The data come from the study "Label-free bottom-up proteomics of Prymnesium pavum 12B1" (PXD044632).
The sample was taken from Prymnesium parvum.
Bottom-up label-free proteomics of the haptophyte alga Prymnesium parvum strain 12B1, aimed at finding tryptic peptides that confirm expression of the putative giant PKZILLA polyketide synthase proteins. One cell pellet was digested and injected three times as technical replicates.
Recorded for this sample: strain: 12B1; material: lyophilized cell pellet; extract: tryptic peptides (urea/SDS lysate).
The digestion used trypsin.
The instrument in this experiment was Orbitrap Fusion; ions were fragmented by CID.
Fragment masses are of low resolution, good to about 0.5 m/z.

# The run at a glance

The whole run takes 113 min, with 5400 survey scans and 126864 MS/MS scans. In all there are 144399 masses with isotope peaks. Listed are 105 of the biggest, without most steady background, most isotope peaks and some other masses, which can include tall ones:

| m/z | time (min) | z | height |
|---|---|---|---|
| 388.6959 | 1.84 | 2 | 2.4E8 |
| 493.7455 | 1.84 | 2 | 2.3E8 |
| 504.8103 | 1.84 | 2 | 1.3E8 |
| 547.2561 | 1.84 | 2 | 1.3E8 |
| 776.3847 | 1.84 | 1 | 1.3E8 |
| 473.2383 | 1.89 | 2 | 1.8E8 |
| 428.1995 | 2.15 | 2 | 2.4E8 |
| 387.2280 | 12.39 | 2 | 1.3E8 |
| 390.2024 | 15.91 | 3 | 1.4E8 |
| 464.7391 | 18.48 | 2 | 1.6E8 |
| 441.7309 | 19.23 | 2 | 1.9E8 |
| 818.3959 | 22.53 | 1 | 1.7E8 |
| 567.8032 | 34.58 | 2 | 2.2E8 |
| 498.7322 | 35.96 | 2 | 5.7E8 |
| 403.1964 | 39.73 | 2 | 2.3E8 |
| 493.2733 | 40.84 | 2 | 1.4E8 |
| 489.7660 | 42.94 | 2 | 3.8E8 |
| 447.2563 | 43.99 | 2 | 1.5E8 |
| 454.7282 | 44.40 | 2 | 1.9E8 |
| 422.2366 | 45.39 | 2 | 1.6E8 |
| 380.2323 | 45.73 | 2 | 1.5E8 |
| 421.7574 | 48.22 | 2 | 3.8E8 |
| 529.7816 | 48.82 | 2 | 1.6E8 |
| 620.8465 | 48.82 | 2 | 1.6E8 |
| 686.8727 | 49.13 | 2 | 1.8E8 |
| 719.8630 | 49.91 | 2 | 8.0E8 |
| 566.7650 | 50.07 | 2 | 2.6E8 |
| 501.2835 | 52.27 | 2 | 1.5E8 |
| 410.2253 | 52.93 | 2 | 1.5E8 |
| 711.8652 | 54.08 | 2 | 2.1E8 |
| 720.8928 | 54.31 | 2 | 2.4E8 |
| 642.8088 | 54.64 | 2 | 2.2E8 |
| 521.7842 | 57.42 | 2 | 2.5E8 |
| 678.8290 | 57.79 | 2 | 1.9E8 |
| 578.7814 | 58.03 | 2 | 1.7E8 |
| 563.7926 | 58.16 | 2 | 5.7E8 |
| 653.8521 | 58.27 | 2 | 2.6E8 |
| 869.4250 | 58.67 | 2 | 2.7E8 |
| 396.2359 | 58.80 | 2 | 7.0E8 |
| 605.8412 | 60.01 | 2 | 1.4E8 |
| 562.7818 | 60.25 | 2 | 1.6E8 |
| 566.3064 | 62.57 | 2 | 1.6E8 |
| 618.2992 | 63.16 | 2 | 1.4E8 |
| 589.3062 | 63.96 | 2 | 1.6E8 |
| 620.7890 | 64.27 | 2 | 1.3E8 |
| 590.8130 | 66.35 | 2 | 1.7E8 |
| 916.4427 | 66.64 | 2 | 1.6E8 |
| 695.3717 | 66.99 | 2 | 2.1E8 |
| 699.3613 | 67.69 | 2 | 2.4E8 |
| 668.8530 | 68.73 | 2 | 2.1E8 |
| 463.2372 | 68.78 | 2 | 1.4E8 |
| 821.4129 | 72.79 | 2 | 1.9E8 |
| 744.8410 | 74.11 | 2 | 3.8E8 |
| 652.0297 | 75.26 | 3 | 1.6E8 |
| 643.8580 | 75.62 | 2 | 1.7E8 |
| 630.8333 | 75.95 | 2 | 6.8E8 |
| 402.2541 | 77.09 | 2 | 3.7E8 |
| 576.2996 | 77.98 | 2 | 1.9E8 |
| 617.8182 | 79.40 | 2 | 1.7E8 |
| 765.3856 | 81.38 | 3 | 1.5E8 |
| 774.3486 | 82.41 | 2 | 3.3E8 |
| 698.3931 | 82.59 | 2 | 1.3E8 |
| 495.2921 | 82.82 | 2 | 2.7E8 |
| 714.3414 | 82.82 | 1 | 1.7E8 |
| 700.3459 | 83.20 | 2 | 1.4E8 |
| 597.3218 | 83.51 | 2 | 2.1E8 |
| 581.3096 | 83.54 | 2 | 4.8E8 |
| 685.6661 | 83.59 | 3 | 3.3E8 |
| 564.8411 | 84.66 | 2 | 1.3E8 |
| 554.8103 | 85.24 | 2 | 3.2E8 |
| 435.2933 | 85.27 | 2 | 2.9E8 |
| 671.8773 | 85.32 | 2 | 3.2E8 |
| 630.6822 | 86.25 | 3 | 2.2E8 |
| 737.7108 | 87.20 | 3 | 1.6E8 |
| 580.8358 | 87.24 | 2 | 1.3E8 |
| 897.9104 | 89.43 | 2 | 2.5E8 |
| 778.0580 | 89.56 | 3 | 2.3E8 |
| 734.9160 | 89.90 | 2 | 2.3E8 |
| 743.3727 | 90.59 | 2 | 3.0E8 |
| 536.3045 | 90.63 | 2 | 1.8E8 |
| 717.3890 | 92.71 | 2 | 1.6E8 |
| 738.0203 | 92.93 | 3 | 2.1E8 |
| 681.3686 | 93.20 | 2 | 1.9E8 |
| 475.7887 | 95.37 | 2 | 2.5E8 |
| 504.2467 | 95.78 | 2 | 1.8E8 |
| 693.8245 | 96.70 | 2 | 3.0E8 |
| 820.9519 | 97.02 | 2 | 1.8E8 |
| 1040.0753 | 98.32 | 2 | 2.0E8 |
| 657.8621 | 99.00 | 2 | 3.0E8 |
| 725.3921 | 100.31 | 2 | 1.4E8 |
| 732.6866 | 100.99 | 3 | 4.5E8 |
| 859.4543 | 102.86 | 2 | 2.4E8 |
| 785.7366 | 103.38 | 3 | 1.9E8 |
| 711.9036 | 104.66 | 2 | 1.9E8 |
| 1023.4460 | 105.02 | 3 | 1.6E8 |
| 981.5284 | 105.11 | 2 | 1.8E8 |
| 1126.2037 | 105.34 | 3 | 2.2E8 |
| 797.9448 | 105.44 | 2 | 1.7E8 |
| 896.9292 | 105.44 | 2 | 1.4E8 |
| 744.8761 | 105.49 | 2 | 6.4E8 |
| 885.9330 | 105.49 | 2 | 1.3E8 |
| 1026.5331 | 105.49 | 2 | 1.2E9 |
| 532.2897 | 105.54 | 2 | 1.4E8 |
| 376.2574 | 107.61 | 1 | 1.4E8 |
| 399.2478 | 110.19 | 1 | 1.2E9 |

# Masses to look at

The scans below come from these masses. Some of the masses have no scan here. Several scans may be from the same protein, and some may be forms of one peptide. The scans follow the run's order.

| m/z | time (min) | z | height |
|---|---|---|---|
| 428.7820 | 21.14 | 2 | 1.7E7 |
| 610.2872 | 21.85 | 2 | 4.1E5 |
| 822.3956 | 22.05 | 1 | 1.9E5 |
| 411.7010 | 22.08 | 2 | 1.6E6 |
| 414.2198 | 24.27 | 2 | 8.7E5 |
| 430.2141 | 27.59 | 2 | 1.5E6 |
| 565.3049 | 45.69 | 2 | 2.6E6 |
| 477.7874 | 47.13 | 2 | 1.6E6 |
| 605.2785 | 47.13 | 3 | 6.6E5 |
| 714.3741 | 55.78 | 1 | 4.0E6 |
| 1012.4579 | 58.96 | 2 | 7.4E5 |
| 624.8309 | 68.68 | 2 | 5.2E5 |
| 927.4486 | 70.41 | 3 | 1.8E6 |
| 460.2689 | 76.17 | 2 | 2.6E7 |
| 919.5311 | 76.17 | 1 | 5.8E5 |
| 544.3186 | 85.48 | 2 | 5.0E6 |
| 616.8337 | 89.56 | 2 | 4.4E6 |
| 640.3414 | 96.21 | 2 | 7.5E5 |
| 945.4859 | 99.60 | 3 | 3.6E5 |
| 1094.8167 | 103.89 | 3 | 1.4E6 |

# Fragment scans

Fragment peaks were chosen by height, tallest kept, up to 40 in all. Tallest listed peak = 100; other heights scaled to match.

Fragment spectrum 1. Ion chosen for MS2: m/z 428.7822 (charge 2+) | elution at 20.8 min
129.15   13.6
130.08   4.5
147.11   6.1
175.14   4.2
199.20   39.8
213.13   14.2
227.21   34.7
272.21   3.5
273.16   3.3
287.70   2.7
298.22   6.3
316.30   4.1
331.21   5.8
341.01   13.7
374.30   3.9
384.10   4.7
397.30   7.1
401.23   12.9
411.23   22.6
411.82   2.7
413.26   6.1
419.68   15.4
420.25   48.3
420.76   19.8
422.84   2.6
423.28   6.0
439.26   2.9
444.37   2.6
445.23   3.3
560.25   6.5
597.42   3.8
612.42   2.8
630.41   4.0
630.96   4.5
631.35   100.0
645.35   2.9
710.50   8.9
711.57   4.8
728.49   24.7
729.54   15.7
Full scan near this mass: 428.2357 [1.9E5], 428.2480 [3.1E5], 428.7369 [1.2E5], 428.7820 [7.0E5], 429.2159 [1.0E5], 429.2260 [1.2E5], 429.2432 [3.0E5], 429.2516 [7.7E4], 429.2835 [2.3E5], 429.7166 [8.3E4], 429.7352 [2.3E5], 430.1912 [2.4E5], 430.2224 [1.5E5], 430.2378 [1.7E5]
Identified fragments:
- 420.25: precursor-H2O++
- 728.49: y7
- 420.76: precursor-NH3++
- 129.15: y1-H2O
- 710.50: b7
- 413.26: b4
- 147.11: y1
- 331.21: y3
- 711.57: b7 isotope
- 597.42: b6
- 272.21: y5++
- 444.37: y4
Proposed sequence: KGQVIALK
Certainty: confident

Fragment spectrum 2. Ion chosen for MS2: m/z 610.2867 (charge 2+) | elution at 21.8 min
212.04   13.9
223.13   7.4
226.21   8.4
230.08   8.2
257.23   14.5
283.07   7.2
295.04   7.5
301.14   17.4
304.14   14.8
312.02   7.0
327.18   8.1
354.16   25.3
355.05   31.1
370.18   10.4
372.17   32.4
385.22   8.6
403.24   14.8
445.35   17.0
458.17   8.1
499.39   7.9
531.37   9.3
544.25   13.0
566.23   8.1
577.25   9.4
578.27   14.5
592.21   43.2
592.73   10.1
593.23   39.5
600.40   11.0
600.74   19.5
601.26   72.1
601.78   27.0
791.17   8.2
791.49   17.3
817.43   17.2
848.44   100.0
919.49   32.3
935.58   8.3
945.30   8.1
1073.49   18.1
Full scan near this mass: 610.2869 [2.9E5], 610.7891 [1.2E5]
Identified fragments:
- 848.44: y7
- 601.26: precursor-H2O++
- 372.17: b5
- 919.49: y8
- 354.16: b5-H2O
- 1073.49: b11
- 301.14: b4
- 791.49: y6
- 817.43: b9
- 403.24: y3
- 257.23: y2-H2O
- 212.04: b3-H2O
- 544.25: b7
- 531.37: y10++
- 385.22: y3-H2O
- 230.08: b3
- 945.30: b10
- 499.39: y4-NH3
- 283.07: b4-H2O
Proposed sequence: GTAAAGDC[Carbamidomethyl]LQQK
Certainty: confident

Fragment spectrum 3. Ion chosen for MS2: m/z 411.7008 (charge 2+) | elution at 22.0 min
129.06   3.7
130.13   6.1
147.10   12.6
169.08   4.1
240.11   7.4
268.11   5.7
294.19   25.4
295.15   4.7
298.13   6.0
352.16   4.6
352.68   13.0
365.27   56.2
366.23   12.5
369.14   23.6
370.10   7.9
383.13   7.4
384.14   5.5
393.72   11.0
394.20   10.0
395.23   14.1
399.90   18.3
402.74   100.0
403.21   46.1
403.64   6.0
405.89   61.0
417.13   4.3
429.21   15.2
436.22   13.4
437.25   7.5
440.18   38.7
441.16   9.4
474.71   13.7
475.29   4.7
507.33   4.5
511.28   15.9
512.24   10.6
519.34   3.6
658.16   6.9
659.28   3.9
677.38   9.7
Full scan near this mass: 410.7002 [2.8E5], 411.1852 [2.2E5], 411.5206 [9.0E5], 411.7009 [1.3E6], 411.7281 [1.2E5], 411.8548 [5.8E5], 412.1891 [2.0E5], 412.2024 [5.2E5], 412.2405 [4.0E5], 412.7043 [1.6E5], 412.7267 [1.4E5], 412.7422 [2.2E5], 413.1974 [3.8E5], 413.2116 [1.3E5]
Identified fragments:
- 402.74: precursor-H2O++
- 365.27: y3
- 440.18: b5-H2O
- 294.19: y2
- 369.14: b4-H2O
- 511.28: b6-H2O
- 436.22: y4
- 147.10: y1
- 366.23: y3 isotope
- 441.16: b5-H2O isotope
- 370.10: b4-H2O isotope
- 658.16: b7-H2O
- 130.13: y1-NH3
- 298.13: b3-H2O
- 507.33: y5
- 169.08: b2-H2O
- 659.28: b7-H2O isotope
- 129.06: y1-H2O
Proposed sequence: EGEAAAFK
Certainty: probable

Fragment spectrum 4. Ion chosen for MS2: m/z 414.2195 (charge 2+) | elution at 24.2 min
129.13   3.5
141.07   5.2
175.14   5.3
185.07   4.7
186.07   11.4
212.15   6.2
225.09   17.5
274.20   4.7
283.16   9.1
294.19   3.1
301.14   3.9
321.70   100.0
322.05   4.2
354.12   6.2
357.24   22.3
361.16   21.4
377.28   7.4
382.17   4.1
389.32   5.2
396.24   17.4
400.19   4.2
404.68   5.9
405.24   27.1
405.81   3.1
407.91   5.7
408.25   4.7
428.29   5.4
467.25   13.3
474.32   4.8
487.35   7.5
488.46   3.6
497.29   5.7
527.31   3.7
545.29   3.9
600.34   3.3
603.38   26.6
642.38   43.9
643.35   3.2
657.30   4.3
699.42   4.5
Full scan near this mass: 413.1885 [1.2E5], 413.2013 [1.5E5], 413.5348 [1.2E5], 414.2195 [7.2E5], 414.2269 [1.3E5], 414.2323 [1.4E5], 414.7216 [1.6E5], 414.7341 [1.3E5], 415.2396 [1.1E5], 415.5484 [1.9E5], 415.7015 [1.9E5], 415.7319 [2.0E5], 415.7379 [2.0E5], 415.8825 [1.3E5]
Identified fragments:
- 321.70: y6++
- 642.38: y6
- 405.24: precursor-H2O++
- 357.24: y7++
- 361.16: y3
- 467.25: b6
- 186.07: b3
- 283.16: b4
- 354.12: b5
- 175.14: y1
- 474.32: y4
- 545.29: y5
- 527.31: y5-H2O
- 643.35: y6 isotope
Proposed sequence: GGAPALGER
Certainty: confident

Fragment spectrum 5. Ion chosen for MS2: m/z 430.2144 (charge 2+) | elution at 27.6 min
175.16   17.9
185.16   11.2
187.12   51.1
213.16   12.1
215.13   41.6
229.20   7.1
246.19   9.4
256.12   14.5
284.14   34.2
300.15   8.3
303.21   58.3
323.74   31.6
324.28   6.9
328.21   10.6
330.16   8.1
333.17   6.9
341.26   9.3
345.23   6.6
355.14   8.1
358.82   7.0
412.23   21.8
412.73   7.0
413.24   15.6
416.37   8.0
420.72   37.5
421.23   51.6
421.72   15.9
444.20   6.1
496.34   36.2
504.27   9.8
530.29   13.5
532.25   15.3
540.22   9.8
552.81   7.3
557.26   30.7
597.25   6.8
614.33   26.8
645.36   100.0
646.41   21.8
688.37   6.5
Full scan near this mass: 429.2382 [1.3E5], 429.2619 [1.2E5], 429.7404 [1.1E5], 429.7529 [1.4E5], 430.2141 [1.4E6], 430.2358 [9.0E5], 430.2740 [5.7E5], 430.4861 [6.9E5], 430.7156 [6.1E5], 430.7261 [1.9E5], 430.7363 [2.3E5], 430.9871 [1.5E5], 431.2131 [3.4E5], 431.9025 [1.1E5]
Identified fragments:
- 645.36: y6
- 303.21: y3
- 421.23: precursor-H2O++
- 187.12: a2
- 215.13: b2
- 557.26: b5
- 614.33: b6
- 646.41: y6 isotope
- 175.16: y1
- 530.29: y5
- 540.22: b5-NH3
- 246.19: y2
- 330.16: b3
- 416.37: y4
- 229.20: y2-NH3
- 597.25: b6-NH3
- 444.20: b4
Proposed sequence: DVDNIGAR
Certainty: confident

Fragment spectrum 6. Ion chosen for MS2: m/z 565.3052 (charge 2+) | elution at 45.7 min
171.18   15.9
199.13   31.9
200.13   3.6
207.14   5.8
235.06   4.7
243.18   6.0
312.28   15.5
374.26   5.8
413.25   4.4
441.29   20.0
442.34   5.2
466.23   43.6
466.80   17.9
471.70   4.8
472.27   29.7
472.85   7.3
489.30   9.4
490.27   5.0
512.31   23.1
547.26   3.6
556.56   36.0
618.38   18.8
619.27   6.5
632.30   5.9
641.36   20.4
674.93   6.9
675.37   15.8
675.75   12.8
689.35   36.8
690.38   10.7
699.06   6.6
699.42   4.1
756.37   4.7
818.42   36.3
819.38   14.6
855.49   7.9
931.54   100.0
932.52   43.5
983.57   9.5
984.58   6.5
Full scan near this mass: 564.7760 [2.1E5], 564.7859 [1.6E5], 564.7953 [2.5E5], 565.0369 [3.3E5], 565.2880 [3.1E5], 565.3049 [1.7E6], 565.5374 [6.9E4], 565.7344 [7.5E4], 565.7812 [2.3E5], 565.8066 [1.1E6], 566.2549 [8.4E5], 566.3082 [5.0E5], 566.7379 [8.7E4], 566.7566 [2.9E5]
Identified fragments:
- 931.54: y8
- 466.23: y8++
- 932.52: y8 isotope
- 689.35: y6
- 818.42: y7
- 556.56: precursor-H2O++
- 199.13: b2
- 472.27: y4-NH3
- 512.31: b5
- 641.36: b6
- 441.29: b4
- 618.38: y5
- 171.18: a2
- 312.28: b3
- 819.38: y7 isotope
- 690.38: y6 isotope
- 983.57: b9
- 489.30: y4
- 855.49: b8
- 984.58: b9 isotope
- 619.27: y5 isotope
- 374.26: y3
- 442.34: b4 isotope
- 756.37: b7
- 413.25: a4
Proposed sequence: VVLEAEDVQK
Certainty: confident

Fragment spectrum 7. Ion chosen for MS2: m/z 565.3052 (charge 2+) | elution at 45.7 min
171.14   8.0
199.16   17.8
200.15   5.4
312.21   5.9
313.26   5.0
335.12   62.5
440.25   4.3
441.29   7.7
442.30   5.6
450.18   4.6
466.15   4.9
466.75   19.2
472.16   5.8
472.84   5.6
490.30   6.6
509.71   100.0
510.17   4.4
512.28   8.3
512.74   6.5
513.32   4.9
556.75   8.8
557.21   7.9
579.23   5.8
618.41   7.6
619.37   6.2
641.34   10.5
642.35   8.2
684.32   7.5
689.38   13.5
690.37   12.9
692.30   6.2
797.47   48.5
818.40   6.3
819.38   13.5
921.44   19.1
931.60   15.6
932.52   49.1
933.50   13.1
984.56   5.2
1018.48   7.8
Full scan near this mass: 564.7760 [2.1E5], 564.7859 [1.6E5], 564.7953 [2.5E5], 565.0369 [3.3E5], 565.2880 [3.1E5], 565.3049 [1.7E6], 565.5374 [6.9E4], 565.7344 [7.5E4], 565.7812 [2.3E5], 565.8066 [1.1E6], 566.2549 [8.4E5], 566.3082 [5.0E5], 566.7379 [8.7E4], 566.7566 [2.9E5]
The same precursor as scan 6 and at about the same time. Recurring here: that scan's b3, b4, b5, b6, y5, y6, y7 and y8.
Identified fragments:
- 199.16: b2
- 931.60: y8
- 689.38: y6
- 641.34: b6
- 512.28: b5
- 171.14: a2
- 441.29: b4
- 618.41: y5
- 818.40: y7
- 312.21: b3
- 472.16: y4-NH3
Proposed sequence: VVLEAEDVQK
Certainty: confident

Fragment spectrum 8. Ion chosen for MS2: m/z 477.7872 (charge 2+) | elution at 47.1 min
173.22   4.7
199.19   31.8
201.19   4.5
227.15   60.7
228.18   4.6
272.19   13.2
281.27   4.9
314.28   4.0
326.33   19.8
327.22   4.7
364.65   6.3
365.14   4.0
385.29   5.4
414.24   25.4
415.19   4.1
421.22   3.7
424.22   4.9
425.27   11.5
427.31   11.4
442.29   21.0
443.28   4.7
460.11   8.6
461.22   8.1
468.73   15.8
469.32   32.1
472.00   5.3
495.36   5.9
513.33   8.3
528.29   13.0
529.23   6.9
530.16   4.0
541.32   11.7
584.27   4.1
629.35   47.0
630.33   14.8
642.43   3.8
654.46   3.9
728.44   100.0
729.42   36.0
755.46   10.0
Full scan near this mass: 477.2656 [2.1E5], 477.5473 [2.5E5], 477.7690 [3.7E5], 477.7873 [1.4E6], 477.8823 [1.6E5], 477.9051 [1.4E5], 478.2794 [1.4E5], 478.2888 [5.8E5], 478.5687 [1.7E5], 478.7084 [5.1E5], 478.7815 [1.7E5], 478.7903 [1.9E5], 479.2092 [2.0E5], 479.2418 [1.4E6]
Identified fragments:
- 728.44: y7
- 227.15: b2
- 629.35: y6
- 729.42: y7 isotope
- 199.19: a2
- 414.24: y4
- 326.33: b3
- 468.73: precursor-H2O++
- 630.33: y6 isotope
- 528.29: y5
- 541.32: b5
- 427.31: b4
- 513.33: a5
- 364.65: y7++
- 415.19: y4 isotope
- 421.22: y8++
Proposed sequence: LLVTNPAAR
Certainty: confident

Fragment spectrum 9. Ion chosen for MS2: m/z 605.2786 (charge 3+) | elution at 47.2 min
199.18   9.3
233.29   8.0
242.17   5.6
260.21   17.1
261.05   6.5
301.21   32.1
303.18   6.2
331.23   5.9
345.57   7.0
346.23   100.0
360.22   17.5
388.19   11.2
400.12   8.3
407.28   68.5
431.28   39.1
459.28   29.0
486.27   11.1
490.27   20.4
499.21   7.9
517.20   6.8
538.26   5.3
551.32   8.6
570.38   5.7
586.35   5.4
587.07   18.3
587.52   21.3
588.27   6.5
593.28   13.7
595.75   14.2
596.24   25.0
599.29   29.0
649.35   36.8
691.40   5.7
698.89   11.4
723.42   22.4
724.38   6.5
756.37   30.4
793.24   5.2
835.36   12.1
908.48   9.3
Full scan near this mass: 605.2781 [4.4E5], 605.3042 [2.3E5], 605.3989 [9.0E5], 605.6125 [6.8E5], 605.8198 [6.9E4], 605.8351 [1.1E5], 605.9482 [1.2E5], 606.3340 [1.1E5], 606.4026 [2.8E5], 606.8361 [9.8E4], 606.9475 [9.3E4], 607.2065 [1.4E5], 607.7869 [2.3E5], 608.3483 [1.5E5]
Identified fragments:
- 346.23: b8++
- 649.35: y12++
- 756.37: y14++
- 599.29: precursor-H2O+++
- 596.24: b14++
- 587.52: b14-H2O++
- 835.36: y16++
- 698.89: y13++
- 400.12: b5-H2O
- 499.21: b6-H2O
- 517.20: b6
- 303.18: b4
- 331.23: y2
- 691.40: b8
- 586.35: b7-H2O
Proposed sequence: SGGTDVSSGVSAADEYRR
Certainty: probable

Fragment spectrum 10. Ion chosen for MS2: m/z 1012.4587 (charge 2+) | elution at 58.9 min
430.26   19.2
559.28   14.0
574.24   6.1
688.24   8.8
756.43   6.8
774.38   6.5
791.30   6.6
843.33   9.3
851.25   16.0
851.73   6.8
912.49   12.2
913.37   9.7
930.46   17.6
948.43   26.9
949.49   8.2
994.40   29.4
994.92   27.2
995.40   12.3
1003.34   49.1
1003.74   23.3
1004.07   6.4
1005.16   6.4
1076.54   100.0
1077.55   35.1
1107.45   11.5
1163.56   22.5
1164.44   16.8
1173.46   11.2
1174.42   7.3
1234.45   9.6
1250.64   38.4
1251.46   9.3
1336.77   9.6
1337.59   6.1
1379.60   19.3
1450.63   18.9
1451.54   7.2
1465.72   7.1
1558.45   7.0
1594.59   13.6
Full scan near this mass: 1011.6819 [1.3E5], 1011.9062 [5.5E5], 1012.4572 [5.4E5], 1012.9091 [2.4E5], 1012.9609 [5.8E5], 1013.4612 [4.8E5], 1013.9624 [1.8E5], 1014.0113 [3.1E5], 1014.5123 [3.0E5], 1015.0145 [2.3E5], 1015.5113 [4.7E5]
Identified fragments:
- 1076.54: y10
- 1003.34: precursor-H2O++
- 1250.64: y12
- 1077.55: y10 isotope
- 948.43: b10
- 1163.56: y11
- 1379.60: y13
- 430.26: y4
- 1450.63: y14
- 930.46: b10-H2O
- 1164.44: y11 isotope
- 851.25: y7
- 559.28: y5
- 1594.59: b16
- 1173.46: b13
- 843.33: b9-H2O
- 1251.46: y12 isotope
- 688.24: y6
- 949.49: b10 isotope
- 1174.42: b13 isotope
- 1451.54: y14 isotope
- 1465.72: b15
- 756.43: b8-H2O
- 774.38: b8
- 574.24: b6
Proposed sequence: SSASQLAESSPGAYEEPASR
Certainty: probable

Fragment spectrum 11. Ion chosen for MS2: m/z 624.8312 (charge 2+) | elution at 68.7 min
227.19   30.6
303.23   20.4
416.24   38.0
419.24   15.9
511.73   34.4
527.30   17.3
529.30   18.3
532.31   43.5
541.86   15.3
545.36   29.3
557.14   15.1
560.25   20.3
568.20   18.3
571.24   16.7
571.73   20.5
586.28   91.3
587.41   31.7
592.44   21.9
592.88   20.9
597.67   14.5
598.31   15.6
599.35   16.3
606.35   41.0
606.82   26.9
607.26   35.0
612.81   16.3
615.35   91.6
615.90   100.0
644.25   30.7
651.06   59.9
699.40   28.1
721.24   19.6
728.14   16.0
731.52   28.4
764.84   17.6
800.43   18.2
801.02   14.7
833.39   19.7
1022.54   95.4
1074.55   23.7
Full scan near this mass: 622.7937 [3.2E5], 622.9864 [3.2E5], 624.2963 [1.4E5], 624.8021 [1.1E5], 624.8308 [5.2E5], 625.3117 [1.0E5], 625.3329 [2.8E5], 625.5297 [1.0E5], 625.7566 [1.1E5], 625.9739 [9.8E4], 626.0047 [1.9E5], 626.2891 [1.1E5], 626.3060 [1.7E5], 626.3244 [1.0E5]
Identified fragments:
- 615.90: precursor-H2O++
- 1022.54: y9
- 416.24: y3
- 511.73: y9++
- 644.25: y5
- 227.19: b2
- 731.52: y6
- 1074.55: b10
- 303.23: y2
- 833.39: b8
- 529.30: y4
Proposed sequence: LLGSM[Oxidation]SDILQR
Certainty: confident

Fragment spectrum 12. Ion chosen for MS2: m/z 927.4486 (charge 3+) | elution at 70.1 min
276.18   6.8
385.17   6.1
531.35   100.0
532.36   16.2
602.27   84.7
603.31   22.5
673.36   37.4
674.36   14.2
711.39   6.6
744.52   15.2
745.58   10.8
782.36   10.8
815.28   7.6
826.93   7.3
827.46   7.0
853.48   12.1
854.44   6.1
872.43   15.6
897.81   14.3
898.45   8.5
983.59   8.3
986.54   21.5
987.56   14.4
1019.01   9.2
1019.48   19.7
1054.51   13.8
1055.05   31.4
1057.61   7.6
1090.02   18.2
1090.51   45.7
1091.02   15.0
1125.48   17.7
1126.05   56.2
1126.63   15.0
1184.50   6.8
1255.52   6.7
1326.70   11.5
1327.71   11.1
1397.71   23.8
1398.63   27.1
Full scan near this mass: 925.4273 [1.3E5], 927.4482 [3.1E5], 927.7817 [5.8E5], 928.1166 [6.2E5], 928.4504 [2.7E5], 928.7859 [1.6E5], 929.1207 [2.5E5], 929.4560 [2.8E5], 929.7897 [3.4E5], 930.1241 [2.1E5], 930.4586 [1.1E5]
Identified fragments:
- 531.35: y5
- 602.27: y6
- 673.36: y7
- 1397.71: b18
- 603.31: y6 isotope
- 986.54: y12
- 1019.48: b27++
- 1090.02: b29++
- 1125.48: b30++
- 532.36: y5 isotope
- 872.43: y10
- 744.52: y8
- 987.56: y12 isotope
- 897.81: b23++
- 674.36: y7 isotope
- 1054.51: b28++
- 853.48: b22-H2O++
- 1326.70: b17
- 1327.71: b17 isotope
- 782.36: b20-H2O++
- 983.59: b26++
- 1057.61: y13
- 815.28: y9
- 826.93: b21++
- 276.18: y2
- 1184.50: b15
- 1255.52: b16
Proposed sequence: MAAMPVGGGGGGAVAAAAP[Oxidation]AAAAGGGAAAAP[Oxidation]AAEK
Certainty: possible

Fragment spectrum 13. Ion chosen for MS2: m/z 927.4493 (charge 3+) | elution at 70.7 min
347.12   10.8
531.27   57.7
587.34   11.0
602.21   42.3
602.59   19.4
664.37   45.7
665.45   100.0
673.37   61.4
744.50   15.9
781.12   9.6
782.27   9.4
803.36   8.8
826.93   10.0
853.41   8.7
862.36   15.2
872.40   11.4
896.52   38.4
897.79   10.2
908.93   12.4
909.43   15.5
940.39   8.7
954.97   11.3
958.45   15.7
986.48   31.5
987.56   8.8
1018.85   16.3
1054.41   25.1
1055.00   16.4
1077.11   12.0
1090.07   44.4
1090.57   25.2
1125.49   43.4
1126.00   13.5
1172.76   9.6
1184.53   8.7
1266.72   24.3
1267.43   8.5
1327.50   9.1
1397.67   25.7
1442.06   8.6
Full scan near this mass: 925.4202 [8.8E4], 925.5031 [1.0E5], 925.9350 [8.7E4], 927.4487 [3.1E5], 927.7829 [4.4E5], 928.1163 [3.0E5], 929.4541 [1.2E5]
Identified fragments:
- 673.37: y7
- 531.27: y5
- 1090.07: b29++
- 1125.49: b30++
- 602.21: y6
- 986.48: y12
- 1397.67: b18
- 1054.41: b28++
- 1018.85: b27++
- 744.50: y8
- 862.36: b22++
- 872.40: y10
- 954.97: b25++
- 347.12: y3
- 897.79: b23++
- 826.93: b21++
- 987.56: y12 isotope
- 1184.53: b15
- 853.41: b22-H2O++
Proposed sequence: MAAMPVGGGGGGAVAAAAP[Oxidation]AAAAGGGAAAAP[Oxidation]AAEK
Certainty: possible

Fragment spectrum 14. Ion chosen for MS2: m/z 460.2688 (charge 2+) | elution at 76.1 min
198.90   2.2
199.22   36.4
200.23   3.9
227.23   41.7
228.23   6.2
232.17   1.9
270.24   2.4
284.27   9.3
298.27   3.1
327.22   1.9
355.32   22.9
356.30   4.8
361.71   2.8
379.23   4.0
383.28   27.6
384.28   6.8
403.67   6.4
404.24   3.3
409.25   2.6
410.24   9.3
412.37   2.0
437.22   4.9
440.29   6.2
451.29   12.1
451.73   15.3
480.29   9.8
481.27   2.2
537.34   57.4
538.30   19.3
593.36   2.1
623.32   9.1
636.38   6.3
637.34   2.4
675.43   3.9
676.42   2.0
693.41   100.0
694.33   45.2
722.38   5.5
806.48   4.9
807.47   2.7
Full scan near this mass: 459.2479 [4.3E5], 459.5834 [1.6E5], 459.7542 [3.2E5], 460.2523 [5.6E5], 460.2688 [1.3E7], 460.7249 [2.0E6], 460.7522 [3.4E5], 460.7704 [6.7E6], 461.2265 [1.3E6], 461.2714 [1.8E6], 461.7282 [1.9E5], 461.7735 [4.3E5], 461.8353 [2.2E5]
Identified fragments:
- 693.41: y7
- 537.34: y5
- 694.33: y7 isotope
- 227.23: b2
- 199.22: a2
- 383.28: b4
- 355.32: a4
- 538.30: y5 isotope
- 451.29: precursor-H2O++
- 480.29: y4
- 284.27: b3
- 384.28: b4 isotope
- 636.38: y6
- 440.29: b5
- 806.48: y8
- 379.23: y3
- 675.43: y7-H2O
- 807.47: y8 isotope
- 637.34: y6 isotope
- 481.27: y4 isotope
- 412.37: a5
- 232.17: y2
Proposed sequence: ILGVGTFGR
Certainty: confident

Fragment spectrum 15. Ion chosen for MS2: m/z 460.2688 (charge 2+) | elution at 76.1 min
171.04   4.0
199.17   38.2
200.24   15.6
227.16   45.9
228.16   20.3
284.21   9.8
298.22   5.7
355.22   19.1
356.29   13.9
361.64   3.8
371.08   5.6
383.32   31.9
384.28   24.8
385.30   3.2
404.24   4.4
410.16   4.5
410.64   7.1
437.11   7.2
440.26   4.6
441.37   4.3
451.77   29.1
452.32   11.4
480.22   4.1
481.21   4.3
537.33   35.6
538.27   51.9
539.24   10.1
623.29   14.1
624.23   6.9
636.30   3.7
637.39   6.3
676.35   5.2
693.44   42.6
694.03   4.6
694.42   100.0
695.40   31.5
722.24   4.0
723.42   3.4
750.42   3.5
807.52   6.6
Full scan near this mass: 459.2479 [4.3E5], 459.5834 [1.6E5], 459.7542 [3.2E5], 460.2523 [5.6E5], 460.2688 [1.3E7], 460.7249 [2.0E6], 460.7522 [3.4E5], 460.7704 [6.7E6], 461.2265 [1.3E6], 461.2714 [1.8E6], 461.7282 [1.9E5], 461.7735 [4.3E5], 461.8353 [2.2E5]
The same precursor as scan 14 and at about the same time. Recurring here: scan 14's b2, b3, b4, b5, y4, y5, y6 and y7.
Identified fragments:
- 227.16: b2
- 693.44: y7
- 199.17: a2
- 537.33: y5
- 383.32: b4
- 355.22: a4
- 284.21: b3
- 676.35: y7-NH3
- 440.26: b5
- 480.22: y4
- 636.30: y6
Proposed sequence: ILGVGTFGR
Certainty: confident

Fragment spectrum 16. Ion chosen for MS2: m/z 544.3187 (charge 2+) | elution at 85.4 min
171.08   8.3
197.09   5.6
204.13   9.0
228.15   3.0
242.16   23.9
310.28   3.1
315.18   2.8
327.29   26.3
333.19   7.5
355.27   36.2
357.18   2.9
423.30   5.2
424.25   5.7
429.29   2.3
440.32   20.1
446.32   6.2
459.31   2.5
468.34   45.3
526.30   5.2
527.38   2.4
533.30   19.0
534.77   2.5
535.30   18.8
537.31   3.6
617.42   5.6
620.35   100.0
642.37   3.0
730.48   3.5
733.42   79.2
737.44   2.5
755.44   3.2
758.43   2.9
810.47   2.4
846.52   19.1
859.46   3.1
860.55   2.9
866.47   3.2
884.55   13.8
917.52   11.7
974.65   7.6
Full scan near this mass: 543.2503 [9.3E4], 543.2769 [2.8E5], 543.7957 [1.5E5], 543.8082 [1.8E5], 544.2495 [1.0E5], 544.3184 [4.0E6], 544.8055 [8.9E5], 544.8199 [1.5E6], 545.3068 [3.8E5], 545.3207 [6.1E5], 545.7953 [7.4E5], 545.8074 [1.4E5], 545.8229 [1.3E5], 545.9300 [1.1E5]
Identified fragments:
- 620.35: y6
- 733.42: y7
- 468.34: b5
- 355.27: b4
- 327.29: a4
- 242.16: b3
- 440.32: a5
- 846.52: y8
- 533.30: y5
- 535.30: precursor-H2O++
- 884.55: b9
- 917.52: y9
- 204.13: y2
- 171.08: b2
- 974.65: y10
- 333.19: y3
- 446.32: y4
- 537.31: b6-H2O
- 866.47: b9-H2O
- 755.44: b8
- 642.37: b7
- 315.18: y3-H2O
- 459.31: y9++
- 737.44: b8-H2O
- 429.29: y4-NH3
Proposed sequence: LGALLSSLEGK
Certainty: confident

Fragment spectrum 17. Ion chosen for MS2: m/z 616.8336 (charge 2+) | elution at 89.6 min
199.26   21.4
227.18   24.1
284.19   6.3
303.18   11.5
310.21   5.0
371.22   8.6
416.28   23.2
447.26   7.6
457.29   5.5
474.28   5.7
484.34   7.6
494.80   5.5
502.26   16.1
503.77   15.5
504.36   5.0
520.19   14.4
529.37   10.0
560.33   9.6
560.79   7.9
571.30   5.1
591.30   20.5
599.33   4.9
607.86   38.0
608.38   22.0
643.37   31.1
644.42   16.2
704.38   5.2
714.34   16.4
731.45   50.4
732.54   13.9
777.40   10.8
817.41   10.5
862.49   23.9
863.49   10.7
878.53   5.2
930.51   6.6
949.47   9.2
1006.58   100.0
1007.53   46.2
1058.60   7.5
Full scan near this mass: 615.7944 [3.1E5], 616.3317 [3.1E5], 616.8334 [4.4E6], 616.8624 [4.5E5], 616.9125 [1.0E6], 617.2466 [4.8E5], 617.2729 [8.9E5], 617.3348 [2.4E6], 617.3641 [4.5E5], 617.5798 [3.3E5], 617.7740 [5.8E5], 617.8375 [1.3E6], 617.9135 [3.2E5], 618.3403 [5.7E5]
Against scan 11, the neutral mass is about 16.00 Da lighter. The peaks in common include that scan's b2, y2, y3, y4, y5 and y6. Moved by the same mass, divided by the ion's charge: scan 11's b8 to 817.41, b10 to 1058.60, y9 to 1006.58, y9++ to 503.77.
Identified fragments:
- 1006.58: y9
- 731.45: y6
- 1007.53: y9 isotope
- 607.86: precursor-H2O++
- 227.18: b2
- 862.49: y7
- 416.28: y3
- 199.26: a2
- 714.34: y6-NH3
- 644.42: y5
- 502.26: b5
- 503.77: y9++
- 732.54: y6 isotope
- 303.18: y2
- 863.49: y7 isotope
- 817.41: b8
- 529.37: y4
- 560.33: y10++
- 949.47: y8
- 371.22: b4
- 484.34: b5-H2O
- 1058.60: b10
- 930.51: b9
- 284.19: b3
- 474.28: a5
- 494.80: y9-H2O++
- 704.38: b7
- 571.30: b6-H2O
Proposed sequence: LLGSMSDILQR
Certainty: confident

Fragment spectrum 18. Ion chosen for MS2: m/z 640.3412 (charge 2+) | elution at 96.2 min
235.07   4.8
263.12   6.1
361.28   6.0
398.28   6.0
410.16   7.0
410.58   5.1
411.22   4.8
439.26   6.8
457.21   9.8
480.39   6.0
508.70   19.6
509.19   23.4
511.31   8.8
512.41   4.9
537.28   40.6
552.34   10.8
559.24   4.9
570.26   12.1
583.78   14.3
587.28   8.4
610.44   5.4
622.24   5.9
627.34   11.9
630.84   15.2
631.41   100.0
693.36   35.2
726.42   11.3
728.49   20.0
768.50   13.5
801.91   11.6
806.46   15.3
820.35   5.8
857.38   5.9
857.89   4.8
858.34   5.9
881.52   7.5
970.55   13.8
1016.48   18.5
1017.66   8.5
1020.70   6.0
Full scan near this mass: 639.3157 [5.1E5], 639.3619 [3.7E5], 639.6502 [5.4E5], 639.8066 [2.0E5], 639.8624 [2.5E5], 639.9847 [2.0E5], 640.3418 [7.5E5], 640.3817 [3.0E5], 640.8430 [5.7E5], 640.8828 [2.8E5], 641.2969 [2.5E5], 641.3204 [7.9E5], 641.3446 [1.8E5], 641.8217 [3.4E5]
Compared with scan 14, the neutral mass is about 360.14 Da heavier. Shared peaks include scan 14's y4, y5, y7 and y8. Moved by the same mass: that scan's b2 to 587.28 (b5 here).
Identified fragments:
- 631.41: precursor-H2O++
- 537.28: y5
- 693.36: y7
- 806.46: y8
- 570.26: b5-NH3
- 627.34: b6-NH3
- 726.42: b7-NH3
- 457.21: b4-NH3
- 587.28: b5
- 480.39: y4
- 559.24: a5
Proposed sequence: QMTILGVGTFGR
Certainty: confident

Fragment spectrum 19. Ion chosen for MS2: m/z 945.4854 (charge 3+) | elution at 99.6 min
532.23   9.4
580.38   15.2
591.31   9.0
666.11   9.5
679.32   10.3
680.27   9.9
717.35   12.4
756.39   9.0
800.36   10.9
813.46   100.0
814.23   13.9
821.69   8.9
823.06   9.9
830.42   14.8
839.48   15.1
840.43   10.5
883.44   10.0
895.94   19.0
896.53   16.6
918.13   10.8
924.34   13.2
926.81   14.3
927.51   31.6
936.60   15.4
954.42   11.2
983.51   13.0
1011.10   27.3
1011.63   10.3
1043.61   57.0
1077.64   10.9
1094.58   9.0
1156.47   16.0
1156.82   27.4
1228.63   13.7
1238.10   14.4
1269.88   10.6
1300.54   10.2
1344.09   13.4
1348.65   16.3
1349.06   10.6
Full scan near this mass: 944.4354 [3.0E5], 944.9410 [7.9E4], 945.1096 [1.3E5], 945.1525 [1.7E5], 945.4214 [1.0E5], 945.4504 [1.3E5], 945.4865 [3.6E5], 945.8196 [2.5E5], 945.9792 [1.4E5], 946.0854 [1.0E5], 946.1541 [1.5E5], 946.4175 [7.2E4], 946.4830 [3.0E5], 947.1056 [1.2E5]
Identified fragments:
- 813.46: y7
- 1043.61: y9
- 1156.82: y10
- 1011.10: b17++
- 895.94: b15++
- 839.48: b14++
- 830.42: b14-H2O++
- 1344.09: b23++
- 1077.64: y18++
- 1269.88: y11
- 1300.54: b11
Proposed sequence: VELKPLTEQDM[Oxidation]YTILTEPENNLVK with an M+1 precursor
Certainty: likely
Alternative assignments: VELKP[Oxidation]LTEQDMYTILTEPENNLVK with an M+1 precursor (unlikely)
Positional isomers that this scan does not fully resolve.

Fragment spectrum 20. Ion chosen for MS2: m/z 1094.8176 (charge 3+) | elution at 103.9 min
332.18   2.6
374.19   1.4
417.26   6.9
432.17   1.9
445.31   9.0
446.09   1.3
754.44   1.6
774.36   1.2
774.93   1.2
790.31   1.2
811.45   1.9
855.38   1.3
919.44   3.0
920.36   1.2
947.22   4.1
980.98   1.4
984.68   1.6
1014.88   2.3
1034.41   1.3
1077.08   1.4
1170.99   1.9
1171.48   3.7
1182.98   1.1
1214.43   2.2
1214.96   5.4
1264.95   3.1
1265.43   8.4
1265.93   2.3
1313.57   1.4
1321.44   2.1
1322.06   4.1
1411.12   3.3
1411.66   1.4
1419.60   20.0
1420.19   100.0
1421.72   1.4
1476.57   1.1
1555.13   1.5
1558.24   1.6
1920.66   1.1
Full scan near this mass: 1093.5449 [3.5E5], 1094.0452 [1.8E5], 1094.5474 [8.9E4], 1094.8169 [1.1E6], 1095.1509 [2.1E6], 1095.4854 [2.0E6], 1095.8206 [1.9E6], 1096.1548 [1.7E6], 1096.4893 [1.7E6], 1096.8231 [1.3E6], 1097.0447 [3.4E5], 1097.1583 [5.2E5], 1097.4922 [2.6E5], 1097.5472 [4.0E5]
Identified fragments:
- 1419.60: y25++
- 445.31: b4
- 1265.43: y22++
- 417.26: a4
- 1214.96: y21++
- 919.44: y8
- 332.18: b3
- 1014.88: y17++
- 1321.44: y23++
- 754.44: b7
- 1034.41: y9
- 920.36: y8 isotope
Proposed sequence: APYIPVITSPTDTSNFEHYDDEGGEDWAR
Certainty: confident

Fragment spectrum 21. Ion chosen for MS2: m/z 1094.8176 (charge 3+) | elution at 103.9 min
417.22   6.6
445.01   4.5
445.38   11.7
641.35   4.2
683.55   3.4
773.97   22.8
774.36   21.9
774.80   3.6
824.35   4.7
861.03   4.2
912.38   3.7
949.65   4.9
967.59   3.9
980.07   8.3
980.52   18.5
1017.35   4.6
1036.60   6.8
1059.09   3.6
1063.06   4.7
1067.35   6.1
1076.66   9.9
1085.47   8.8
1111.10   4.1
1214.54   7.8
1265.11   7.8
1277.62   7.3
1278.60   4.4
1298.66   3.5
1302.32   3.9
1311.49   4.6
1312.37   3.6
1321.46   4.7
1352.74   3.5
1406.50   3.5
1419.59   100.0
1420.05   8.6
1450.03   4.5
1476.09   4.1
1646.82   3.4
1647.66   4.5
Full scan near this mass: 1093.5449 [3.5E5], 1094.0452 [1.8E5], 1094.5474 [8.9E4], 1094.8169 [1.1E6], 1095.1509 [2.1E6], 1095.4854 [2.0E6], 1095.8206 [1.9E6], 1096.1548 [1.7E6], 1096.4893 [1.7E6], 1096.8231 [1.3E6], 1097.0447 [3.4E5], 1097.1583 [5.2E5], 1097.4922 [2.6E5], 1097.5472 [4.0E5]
Same precursor as scan 20 and at about the same time. Shared peaks include scan 20's b4, y21++, y22++ and y25++.
Identified fragments:
- 1419.59: y25++
- 445.38: b4
- 1265.11: y22++
- 1214.54: y21++
- 1063.06: y18-H2O++
- 641.35: b6
Proposed sequence: APYIPVITSPTDTSNFEHYDDEGGEDWAR
Certainty: probable

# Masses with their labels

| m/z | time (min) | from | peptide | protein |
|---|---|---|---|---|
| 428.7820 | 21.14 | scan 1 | KGQVIALK | cGMP-dependent protein kinase (A0AB34K408) |
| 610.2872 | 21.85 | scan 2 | GTAAAGDC[Carbamidomethyl]LQQK | Pyridine nucleotide-disulphide oxidoreductase N-terminal domain-containing protein (A0AB34IL99) |
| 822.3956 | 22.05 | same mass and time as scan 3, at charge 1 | EGEAAAFK | cGMP-dependent protein kinase (A0AB34K408) |
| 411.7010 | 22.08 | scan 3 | EGEAAAFK | cGMP-dependent protein kinase (A0AB34K408) |
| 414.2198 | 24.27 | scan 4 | GGAPALGER | Pyridine nucleotide-disulphide oxidoreductase N-terminal domain-containing protein (A0AB34IL99) |
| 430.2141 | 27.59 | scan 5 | DVDNIGAR | Uncharacterized protein (A0AB34JXK4) |
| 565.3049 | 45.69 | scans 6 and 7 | VVLEAEDVQK | Uncharacterized protein (A0AB34JXK4) |
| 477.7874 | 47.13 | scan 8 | LLVTNPAAR | cGMP-dependent protein kinase (A0AB34K408) |
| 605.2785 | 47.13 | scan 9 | SGGTDVSSGVSAADEYRR | Uncharacterized protein (A0AB34ITG7) |
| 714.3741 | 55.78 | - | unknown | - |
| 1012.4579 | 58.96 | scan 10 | SSASQLAESSPGAYEEPASR | Pyridine nucleotide-disulphide oxidoreductase N-terminal domain-containing protein (A0AB34IL99) |
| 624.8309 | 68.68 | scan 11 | LLGSM[Oxidation]SDILQR | cGMP-dependent protein kinase (A0AB34K408) |
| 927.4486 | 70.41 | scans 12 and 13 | MAAMPVGGGGGGAVAAAAP[Oxidation]AAAAGGGAAAAP[Oxidation]AAEK (only a guess) | 60S acidic ribosomal protein P2 (A0AB34IXY2), if the peptide is right |
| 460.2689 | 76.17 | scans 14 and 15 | ILGVGTFGR | cGMP-dependent protein kinase (A0AB34K408) |
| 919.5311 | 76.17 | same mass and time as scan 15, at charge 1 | ILGVGTFGR | cGMP-dependent protein kinase (A0AB34K408) |
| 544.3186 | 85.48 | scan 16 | LGALLSSLEGK | 60S acidic ribosomal protein P2 (A0AB34IXY2) |
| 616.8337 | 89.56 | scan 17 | LLGSMSDILQR | cGMP-dependent protein kinase (A0AB34K408) |
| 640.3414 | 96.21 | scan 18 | QMTILGVGTFGR | cGMP-dependent protein kinase (A0AB34K408) |
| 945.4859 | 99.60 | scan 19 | VELKPLTEQDM[Oxidation]YTILTEPENNLVK with an M+1 precursor (site uncertain) | Uncharacterized protein (A0AB34JXK4) |
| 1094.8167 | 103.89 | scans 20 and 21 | APYIPVITSPTDTSNFEHYDDEGGEDWAR | cGMP-dependent protein kinase (A0AB34K408) |

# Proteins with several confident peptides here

- Scans 1, 3, 8, 11, 14, 15, 17, 18, 20 and 21: 7 peptides of cGMP-dependent protein kinase (AB1Y20_009319, A0AB34K408). These scans cover residues 260-267, 447-457, 481-492, 512-519, 708-716 and 748-776 of its 788 residues.
- Scans 2, 4 and 10: 3 peptides of Pyridine nucleotide-disulphide oxidoreductase N-terminal domain-containing protein (AB1Y20_012931, A0AB34IL99). These scans cover residues 171-179, 183-202 and 407-418 of its 471 residues.
- Scans 5, 6, 7 and 19: 3 peptides of Uncharacterized protein (AB1Y20_015113, A0AB34JXK4). These scans cover residues 363-386, 419-426 and 451-460 of its 476 residues.